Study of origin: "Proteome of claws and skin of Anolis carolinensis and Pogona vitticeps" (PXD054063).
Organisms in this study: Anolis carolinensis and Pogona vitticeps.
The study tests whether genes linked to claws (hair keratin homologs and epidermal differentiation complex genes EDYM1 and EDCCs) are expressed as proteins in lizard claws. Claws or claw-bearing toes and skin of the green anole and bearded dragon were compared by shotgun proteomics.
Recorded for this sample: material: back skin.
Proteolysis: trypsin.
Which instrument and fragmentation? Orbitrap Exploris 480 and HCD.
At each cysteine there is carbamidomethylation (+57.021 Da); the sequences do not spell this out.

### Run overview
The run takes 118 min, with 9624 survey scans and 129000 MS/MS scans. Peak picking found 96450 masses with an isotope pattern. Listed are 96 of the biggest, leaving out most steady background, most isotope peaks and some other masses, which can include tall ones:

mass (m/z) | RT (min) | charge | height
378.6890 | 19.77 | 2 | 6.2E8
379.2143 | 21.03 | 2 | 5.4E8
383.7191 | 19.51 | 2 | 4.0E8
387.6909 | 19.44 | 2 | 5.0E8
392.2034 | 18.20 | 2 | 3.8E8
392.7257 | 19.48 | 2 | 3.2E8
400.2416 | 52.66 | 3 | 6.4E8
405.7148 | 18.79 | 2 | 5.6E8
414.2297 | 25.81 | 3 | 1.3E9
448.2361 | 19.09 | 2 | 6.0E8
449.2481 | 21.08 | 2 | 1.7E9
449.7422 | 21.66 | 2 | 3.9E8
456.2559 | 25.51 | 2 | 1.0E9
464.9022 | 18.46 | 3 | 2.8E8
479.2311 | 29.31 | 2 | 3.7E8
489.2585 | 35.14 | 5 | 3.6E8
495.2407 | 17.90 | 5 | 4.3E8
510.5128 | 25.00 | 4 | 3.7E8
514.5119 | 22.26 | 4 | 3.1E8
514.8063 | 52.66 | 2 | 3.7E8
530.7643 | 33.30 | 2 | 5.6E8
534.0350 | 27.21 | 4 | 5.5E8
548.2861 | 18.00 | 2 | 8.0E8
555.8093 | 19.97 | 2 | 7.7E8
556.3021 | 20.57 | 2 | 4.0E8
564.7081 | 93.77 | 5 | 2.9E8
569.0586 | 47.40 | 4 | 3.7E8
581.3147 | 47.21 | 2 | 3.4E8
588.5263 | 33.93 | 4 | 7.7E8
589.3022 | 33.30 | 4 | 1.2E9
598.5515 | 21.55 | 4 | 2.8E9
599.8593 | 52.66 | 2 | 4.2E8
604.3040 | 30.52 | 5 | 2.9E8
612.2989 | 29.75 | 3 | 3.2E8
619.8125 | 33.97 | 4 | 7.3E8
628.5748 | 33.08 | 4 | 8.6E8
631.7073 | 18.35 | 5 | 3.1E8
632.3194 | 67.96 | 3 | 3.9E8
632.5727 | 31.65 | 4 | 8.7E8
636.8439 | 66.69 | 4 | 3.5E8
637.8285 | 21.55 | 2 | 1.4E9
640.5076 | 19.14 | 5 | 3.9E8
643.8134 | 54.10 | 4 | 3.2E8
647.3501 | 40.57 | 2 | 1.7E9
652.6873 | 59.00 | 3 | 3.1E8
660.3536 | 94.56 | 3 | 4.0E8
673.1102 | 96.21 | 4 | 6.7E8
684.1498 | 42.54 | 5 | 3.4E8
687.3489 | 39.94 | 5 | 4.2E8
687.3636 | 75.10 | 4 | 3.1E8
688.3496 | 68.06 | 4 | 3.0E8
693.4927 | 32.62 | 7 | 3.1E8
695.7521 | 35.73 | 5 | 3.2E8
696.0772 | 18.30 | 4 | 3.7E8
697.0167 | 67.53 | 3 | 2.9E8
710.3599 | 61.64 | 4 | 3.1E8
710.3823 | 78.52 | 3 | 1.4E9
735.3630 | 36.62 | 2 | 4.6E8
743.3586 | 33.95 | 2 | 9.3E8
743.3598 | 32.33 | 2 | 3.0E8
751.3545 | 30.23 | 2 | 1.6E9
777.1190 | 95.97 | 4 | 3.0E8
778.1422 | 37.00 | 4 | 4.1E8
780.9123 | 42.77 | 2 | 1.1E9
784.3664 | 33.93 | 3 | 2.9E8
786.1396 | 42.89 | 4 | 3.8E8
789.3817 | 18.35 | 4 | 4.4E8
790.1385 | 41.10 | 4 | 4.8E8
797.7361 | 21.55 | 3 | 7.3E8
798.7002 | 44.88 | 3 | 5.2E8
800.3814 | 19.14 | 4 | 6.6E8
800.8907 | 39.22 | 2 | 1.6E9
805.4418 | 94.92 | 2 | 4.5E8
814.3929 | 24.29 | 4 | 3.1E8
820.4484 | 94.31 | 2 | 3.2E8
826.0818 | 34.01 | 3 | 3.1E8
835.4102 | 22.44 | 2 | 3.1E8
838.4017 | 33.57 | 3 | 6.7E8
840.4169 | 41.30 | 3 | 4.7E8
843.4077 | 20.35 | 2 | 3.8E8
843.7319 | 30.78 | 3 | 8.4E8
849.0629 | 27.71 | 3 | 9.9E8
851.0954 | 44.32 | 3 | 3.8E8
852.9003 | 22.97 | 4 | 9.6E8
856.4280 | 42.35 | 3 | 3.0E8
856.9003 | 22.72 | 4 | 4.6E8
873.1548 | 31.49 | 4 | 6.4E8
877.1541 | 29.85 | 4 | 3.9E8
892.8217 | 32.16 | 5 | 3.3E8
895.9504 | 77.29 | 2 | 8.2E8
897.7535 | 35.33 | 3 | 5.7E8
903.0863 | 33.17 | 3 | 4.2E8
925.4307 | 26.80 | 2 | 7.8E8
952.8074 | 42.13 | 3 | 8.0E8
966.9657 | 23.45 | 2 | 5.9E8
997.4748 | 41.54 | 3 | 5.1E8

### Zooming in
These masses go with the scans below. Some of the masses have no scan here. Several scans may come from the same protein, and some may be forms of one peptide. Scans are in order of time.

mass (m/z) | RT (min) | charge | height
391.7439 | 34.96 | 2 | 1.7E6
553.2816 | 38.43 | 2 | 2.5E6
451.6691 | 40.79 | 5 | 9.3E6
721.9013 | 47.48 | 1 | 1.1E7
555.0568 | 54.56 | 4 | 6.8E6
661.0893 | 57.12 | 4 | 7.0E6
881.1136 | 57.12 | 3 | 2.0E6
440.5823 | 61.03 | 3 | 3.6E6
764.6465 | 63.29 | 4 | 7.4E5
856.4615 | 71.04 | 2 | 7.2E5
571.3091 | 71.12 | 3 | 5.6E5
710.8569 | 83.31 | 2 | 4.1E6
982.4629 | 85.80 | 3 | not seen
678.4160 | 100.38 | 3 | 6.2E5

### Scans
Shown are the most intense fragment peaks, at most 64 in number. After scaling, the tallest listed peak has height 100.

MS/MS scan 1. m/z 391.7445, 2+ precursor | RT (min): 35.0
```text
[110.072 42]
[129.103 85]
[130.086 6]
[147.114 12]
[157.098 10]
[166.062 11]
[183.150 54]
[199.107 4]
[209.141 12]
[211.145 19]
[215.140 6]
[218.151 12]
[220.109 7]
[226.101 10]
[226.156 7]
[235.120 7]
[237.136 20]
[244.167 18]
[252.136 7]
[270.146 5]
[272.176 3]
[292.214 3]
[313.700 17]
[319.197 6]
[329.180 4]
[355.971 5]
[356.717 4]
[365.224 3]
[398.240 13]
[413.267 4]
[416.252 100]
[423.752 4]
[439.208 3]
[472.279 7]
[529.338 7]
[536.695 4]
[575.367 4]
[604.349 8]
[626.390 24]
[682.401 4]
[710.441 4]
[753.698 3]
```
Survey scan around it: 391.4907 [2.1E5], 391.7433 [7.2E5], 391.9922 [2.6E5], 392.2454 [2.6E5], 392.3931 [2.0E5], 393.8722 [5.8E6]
Peak assignments: 147.114 [y1], 218.151 [y2], 319.197 [y3], 416.252 [y4], 529.338 [y5], 626.390 [y6], 313.700 [y6(2+)], 157.098 [b2], 130.086 [y1-17], 398.240 [y4-18], 129.103 [a2], 226.156 [a3], 183.150 [int. PI-28], 199.107 [int. PT], 211.145 [int. PI], 252.136 [int. PTA-18], 270.146 [int. PTA]
Proposed sequence: GVPIPTAK
Assignment confidence: 98%
Alternative assignments: none in contention

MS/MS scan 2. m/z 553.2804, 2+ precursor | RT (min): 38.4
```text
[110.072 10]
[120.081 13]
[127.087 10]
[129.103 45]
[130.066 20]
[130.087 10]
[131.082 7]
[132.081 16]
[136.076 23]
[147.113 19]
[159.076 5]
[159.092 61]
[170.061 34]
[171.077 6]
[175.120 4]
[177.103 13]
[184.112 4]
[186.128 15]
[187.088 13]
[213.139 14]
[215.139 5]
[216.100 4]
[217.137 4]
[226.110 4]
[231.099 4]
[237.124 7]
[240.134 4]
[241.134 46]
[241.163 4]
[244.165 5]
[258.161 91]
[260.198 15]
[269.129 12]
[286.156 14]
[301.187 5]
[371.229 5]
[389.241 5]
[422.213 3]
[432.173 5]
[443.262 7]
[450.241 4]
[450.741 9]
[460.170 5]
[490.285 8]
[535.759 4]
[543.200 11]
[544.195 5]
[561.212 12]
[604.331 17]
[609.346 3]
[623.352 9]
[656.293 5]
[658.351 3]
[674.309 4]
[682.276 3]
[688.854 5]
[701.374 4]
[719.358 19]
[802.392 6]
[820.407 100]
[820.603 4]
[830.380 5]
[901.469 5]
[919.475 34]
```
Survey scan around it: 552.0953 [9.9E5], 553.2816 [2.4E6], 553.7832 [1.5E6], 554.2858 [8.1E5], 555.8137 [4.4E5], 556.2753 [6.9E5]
Peak assignments: 147.113 [y1], 260.198 [y2], 389.241 [y3], 490.285 [y4], 604.331 [y5], 719.358 [y6], 820.407 [y7], 919.475 [y8], 286.156 [b2], 129.103 [y1-18], 130.087 [y1-17], 371.229 [y3-18], 802.392 [y7-18], 901.469 [y8-18], 258.161 [a2], 216.100 [int. NT], 231.099 [int. TE], 432.173 [int. TDNT], 460.170 [int. DNTE], 159.092 [immonium W]
Proposed sequence: WVTDNTEIK
Assignment confidence: 99%
Alternative assignments: none in contention

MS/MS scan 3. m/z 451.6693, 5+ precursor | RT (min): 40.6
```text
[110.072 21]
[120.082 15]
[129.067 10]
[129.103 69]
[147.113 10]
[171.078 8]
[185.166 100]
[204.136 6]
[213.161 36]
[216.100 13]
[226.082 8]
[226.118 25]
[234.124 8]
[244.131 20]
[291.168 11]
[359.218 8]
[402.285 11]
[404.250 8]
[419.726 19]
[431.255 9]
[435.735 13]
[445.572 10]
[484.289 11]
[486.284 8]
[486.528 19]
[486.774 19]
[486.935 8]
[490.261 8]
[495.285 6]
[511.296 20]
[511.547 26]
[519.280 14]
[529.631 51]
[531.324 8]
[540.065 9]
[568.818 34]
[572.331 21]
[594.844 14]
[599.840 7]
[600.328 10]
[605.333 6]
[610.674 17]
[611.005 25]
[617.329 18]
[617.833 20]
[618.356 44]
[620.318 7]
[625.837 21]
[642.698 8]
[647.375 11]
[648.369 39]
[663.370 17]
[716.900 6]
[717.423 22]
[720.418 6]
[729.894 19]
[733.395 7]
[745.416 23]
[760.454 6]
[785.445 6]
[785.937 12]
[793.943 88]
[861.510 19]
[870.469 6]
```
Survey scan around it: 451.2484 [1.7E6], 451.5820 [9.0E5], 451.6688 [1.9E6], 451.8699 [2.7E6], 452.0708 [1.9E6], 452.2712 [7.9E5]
Peak assignments: 147.113 [y1], 402.285 [y3], 531.324 [y4], 618.356 [y5], 717.423 [y6], 359.218 [y6(2+)], 484.289 [y8(2+)], 716.900 [y12(2+)], 745.416 [y13(2+)], 793.943 [y14(2+)], 529.631 [y14(3+)], 572.331 [y15(3+)], 610.674 [y16(3+)], 648.369 [y17(3+)], 213.161 [b2], 129.103 [y1-18], 185.166 [a2], 244.131 [int. DK], 620.318 [int. PGPPRD], 110.072 [immonium H], 611.005 [y16(3+) isotope]
Proposed sequence: VLVLDKPGPPRDLHVSEVRK
Assignment confidence: 99%
Alternative assignments: none in contention

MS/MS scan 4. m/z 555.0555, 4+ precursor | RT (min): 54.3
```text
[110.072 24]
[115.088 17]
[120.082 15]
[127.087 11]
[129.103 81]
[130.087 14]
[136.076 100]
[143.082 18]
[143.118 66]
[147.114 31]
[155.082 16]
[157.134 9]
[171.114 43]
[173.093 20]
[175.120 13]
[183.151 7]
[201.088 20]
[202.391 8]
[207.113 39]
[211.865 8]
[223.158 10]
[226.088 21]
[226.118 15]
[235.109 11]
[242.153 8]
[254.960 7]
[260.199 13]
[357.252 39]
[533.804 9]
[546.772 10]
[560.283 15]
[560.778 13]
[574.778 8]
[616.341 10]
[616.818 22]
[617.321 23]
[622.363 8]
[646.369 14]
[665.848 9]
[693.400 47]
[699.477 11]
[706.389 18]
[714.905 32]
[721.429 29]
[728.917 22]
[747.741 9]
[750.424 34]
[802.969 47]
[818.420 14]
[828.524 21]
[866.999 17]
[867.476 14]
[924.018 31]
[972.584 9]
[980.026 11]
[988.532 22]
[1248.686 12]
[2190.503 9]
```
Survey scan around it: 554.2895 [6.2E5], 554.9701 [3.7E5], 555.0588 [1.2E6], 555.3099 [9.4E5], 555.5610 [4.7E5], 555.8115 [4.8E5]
Peak assignments: 147.114 [y1], 260.199 [y2], 357.252 [y3], 699.477 [y6], 828.524 [y7], 721.429 [y13(2+)], 802.969 [y14(2+)], 866.999 [y15(2+)], 924.018 [y16(2+)], 616.341 [y16(3+)], 988.532 [y17(2+)], 171.114 [b2], 242.153 [b3], 129.103 [y1-18], 130.087 [y1-17], 980.026 [y17-17(2+)], 143.118 [a2], 115.088 [int. AA-28], 127.087 [int. GP-28], 143.082 [int. AA], 155.082 [int. GP], 173.093 [int. AE-28], 201.088 [int. AE], 120.082 [immonium F], 136.076 [immonium Y]
Proposed sequence: VAAENQYGRGPFVETLKPIK
Assignment confidence: 90%
Alternative assignments: none in contention

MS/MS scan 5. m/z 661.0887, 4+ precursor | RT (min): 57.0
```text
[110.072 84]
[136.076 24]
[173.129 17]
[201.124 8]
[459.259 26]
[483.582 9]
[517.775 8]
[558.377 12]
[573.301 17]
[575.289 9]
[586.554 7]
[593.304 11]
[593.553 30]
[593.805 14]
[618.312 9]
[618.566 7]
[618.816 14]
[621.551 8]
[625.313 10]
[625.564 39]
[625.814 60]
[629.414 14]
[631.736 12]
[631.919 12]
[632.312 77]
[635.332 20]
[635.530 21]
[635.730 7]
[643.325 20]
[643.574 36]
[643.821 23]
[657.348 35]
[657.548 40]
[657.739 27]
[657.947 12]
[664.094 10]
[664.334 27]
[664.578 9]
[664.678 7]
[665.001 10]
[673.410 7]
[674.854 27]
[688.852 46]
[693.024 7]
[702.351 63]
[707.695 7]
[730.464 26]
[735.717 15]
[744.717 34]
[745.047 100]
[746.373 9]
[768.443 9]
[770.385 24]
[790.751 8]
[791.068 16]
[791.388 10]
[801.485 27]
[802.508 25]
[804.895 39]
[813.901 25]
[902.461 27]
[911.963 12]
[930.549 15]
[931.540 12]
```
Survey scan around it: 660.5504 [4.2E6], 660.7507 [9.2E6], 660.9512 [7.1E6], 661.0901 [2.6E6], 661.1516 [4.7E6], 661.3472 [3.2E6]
Peak assignments: 459.259 [y5], 573.301 [y6], 702.351 [y7], 902.461 [y9], 768.443 [b7], 517.775 [b9(2+)], 575.289 [b10(2+)], 632.312 [b12(2+)], 688.852 [b13(2+)], 770.385 [b14(2+)], 813.901 [b15(2+)], 804.895 [b15-18(2+)], 911.963 [b17-18(2+)], 110.072 [immonium H], 136.076 [immonium Y]
Proposed sequence: LEIRNAAHEDGGIYSLTVENPAGSK
Assignment confidence: 90%
Alternative assignments: none in contention

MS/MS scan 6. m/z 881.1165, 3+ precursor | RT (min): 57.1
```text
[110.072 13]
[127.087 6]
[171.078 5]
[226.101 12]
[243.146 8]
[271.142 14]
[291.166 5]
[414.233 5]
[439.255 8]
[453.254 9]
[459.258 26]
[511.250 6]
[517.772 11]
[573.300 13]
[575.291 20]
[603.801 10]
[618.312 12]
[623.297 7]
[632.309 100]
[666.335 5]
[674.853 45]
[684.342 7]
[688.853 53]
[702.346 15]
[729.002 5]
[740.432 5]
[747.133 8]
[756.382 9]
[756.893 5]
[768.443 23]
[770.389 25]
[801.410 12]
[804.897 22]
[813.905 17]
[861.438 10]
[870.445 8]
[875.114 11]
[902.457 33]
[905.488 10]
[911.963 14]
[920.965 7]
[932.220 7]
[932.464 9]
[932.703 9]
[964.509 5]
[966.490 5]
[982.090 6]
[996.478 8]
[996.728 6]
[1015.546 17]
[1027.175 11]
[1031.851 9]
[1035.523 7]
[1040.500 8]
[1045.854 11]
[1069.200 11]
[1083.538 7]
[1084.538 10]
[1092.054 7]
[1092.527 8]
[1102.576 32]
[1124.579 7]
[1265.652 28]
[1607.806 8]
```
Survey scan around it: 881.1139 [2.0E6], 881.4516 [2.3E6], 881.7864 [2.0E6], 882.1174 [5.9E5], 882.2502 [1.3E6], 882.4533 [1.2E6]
The same neutral mass as scan 5, in a different charge state and at about the same time. Recurring here: scan 5's b12(2+), b13(2+), b14(2+), b15(2+), y5, y6, y7 and y9.
Peak assignments: 291.166 [y3], 459.258 [y5], 573.300 [y6], 702.346 [y7], 801.410 [y8], 902.457 [y9], 1015.546 [y10], 1102.576 [y11], 1265.652 [y12], 1607.806 [y16], 768.443 [b7], 905.488 [b8], 453.254 [b8(2+)], 517.772 [b9(2+)], 575.291 [b10(2+)], 603.801 [b11(2+)], 632.309 [b12(2+)], 688.853 [b13(2+)], 770.389 [b14(2+)], 813.905 [b15(2+)], 870.445 [b16(2+)], 920.965 [b17(2+)], 1092.054 [b20(2+)], 684.342 [y7-18], 623.297 [b12-18(2+)], 804.897 [b15-18(2+)], 861.438 [b16-18(2+)], 911.963 [b17-18(2+)], 1083.538 [b20-17(2+)], 875.114 [prec-18(3+)], 110.072 [immonium H]
Proposed sequence: LEIRNAAHEDGGIYSLTVENPAGSK
Assignment confidence: 99%
Alternative assignments: none in contention

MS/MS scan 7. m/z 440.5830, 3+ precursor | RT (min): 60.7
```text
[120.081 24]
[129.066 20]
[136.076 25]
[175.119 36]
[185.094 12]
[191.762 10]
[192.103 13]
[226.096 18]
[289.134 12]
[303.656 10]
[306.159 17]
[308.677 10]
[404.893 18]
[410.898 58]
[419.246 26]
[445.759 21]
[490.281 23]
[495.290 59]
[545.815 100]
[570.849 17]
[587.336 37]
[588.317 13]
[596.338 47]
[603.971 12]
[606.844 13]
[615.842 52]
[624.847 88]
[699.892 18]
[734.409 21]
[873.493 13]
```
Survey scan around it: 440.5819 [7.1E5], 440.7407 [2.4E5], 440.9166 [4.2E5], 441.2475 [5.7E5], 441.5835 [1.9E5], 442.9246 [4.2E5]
Peak assignments: 175.119 [y1], 306.159 [y2], 419.246 [y3], 490.281 [y4], 587.336 [y5], 734.409 [y6], 445.759 [y7(2+)], 495.290 [y8(2+)], 545.815 [y9(2+)], 596.338 [y10(2+)], 624.847 [y11(2+)], 129.066 [b2], 289.134 [y2-17], 615.842 [y11-18(2+)], 120.081 [immonium F]
Proposed sequence: AGTTVRFPAIMR
Assignment confidence: 99%
Alternative assignments: none in contention

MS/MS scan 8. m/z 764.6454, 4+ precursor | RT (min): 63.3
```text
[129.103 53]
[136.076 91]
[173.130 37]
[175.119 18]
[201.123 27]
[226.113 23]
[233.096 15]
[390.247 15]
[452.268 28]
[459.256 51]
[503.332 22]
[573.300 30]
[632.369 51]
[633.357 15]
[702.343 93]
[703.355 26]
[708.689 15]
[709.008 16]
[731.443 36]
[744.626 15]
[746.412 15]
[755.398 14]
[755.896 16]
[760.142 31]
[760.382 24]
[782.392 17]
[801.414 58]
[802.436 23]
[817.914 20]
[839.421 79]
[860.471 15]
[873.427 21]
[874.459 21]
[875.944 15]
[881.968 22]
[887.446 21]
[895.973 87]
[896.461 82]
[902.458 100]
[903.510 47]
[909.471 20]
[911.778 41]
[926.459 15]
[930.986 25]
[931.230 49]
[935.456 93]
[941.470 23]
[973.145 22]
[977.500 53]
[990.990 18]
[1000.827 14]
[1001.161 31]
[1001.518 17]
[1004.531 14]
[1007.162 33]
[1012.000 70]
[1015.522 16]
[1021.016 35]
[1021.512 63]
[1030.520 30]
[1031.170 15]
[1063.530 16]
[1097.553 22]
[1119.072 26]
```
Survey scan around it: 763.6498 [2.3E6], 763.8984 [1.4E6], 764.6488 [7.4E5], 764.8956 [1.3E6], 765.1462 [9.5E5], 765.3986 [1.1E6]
Peak assignments: 459.256 [y5], 573.300 [y6], 702.343 [y7], 801.414 [y8], 902.458 [y9], 1015.522 [y10], 782.392 [b14(2+)], 839.421 [b16(2+)], 895.973 [b17(2+)], 977.500 [b18(2+)], 1021.016 [b19(2+)], 941.470 [b27(3+)], 887.446 [b17-17(2+)], 1012.000 [b19-18(2+)], 1119.072 [b21-18(2+)], 129.103 [a2], 760.142 [prec-18(4+)], 760.382 [prec-17(4+)], 173.130 [int. SL-28], 201.123 [int. SL], 136.076 [immonium Y], 1021.512 [b19(2+) isotope]
Proposed sequence: VGSK[Carbamyl]LEIRNAAHEDGGIYSLTVENPAGSK
Assignment confidence: 30%
Alternative assignments: none in contention

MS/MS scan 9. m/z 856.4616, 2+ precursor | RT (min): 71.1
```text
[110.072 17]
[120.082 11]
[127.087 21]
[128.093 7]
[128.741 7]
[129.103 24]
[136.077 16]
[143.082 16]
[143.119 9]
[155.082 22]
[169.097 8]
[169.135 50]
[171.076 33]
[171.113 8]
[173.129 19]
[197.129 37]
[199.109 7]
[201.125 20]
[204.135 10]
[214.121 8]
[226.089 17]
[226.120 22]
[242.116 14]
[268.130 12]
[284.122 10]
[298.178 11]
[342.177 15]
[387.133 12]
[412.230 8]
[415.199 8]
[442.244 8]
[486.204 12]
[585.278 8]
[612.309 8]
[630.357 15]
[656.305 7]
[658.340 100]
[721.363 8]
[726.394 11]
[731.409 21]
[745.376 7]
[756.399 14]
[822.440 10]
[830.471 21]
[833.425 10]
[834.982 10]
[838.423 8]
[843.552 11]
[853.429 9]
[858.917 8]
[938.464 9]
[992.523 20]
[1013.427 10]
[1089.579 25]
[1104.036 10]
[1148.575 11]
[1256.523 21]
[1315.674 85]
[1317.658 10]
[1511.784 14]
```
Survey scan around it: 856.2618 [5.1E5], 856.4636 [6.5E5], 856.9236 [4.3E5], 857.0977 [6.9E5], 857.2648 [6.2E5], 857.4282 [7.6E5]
Peak assignments: 204.135 [y2], 630.357 [y6], 731.409 [y7], 830.471 [y8], 1089.579 [y10], 1315.674 [y12], 658.340 [y12(2+)], 1511.784 [y14], 756.399 [y14(2+)], 201.125 [b2], 298.178 [b3], 129.103 [y1-18], 442.244 [y4-18], 173.129 [a2], 387.133 [int. PEC], 486.204 [int. VPEC]
Proposed sequence: TVPVPECVVTGLQQGK
Assignment confidence: 99%
Alternative assignments: none in contention

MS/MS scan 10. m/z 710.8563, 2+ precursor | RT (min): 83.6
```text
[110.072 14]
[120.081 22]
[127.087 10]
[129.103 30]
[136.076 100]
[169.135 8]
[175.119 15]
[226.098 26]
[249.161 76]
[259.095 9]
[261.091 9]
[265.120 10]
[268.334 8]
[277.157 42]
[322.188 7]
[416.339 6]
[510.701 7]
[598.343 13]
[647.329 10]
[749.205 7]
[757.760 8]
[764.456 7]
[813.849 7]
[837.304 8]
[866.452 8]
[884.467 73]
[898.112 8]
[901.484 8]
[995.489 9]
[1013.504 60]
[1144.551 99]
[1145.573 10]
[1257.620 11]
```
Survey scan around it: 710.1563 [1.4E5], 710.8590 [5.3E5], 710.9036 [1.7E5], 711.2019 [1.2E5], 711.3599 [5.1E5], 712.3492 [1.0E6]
Peak assignments: 175.119 [y1], 322.188 [y2], 598.343 [y4], 884.467 [y7], 1013.504 [y8], 1144.551 [y9], 1257.620 [y10], 277.157 [b2], 866.452 [y7-18], 995.489 [y8-18], 249.161 [a2], 261.091 [int. ME], 120.081 [immonium F], 136.076 [immonium Y]
Proposed sequence: YLMEGTQYLFR
Assignment confidence: 99%
Alternative assignments: none in contention

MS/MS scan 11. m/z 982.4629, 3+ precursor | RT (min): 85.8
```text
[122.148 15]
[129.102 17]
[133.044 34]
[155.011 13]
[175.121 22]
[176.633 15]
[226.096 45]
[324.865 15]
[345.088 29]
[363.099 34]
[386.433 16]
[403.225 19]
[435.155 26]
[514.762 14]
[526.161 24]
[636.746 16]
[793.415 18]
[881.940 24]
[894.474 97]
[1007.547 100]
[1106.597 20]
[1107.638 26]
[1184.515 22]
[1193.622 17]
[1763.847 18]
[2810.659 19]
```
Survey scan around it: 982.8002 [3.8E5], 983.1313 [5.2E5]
Peak assignments: 175.121 [y1], 403.225 [y3], 793.415 [y6], 894.474 [y7], 1007.547 [y8], 881.940 [y16(2+)], 363.099 [b3], 526.161 [b4], 345.088 [b3-18], 133.044 [immonium C(cam)]
Proposed sequence: DSCYLTWKEPEDNGGSVITNYIVER
Assignment confidence: 90%
Alternative assignments: none in contention

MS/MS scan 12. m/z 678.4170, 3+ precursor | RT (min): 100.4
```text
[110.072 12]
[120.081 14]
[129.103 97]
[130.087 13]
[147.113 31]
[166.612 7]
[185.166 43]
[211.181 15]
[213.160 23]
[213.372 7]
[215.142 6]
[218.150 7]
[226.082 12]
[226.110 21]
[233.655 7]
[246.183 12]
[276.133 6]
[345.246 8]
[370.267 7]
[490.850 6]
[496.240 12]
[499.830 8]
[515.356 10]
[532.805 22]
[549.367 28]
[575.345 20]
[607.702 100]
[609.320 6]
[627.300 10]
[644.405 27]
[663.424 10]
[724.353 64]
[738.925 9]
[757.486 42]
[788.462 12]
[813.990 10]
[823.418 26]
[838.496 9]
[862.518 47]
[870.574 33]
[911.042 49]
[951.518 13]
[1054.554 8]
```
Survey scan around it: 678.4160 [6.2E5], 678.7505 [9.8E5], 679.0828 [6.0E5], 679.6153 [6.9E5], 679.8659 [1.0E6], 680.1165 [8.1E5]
Peak assignments: 147.113 [y1], 246.183 [y2], 345.246 [y3], 515.356 [y5], 644.405 [y6], 757.486 [y7], 870.574 [y8], 499.830 [y9(2+)], 549.367 [y10(2+)], 663.424 [y12(2+)], 813.990 [y15(2+)], 862.518 [y16(2+)], 575.345 [y16(3+)], 911.042 [y17(2+)], 607.702 [y17(3+)], 213.160 [b2], 788.462 [b15(2+)], 129.103 [y1-18], 130.087 [y1-17], 185.166 [a2], 496.240 [int. PPSVD], 627.300 [int. PSVDLD]
Proposed sequence: LVPPSVDLDVKLIEGLVVK
Assignment confidence: 99%
Alternative assignments: none in contention

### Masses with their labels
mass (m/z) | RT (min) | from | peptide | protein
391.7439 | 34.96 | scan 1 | GVPIPTAK | TTN
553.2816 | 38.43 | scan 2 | WVTDNTEIK | TTN
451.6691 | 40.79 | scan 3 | VLVLDKPGPPRDLHVSEVRK | TTN
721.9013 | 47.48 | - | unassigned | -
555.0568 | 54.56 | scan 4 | VAAENQYGRGPFVETLKPIK | TTN
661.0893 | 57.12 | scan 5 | LEIRNAAHEDGGIYSLTVENPAGSK | TTN
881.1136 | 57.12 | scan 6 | LEIRNAAHEDGGIYSLTVENPAGSK | TTN
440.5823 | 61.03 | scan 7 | AGTTVRFPAIMR | TTN
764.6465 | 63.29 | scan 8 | VGSK[Carbamyl]LEIRNAAHEDGGIYSLTVENPAGSK (only a guess) | TTN, if the peptide is right
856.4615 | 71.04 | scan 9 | TVPVPECVVTGLQQGK | TTN
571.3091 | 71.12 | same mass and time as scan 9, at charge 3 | TVPVPECVVTGLQQGK | TTN
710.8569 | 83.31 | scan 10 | YLMEGTQYLFR | TTN
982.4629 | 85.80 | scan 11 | DSCYLTWKEPEDNGGSVITNYIVER | TTN
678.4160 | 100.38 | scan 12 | LVPPSVDLDVKLIEGLVVK | TTN

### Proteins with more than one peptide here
- Scans 1, 2, 3, 4, 5, 6, 7, 9, 10, 11 and 12: 10 peptides of Titin (TTN, A0ABM5EUM0). These scans cover residues 19349-19373, 19379-19423, 19447-19477, 19536-19551 and 19580-19627 of its 35318 residues. Scan 8 may belong here too.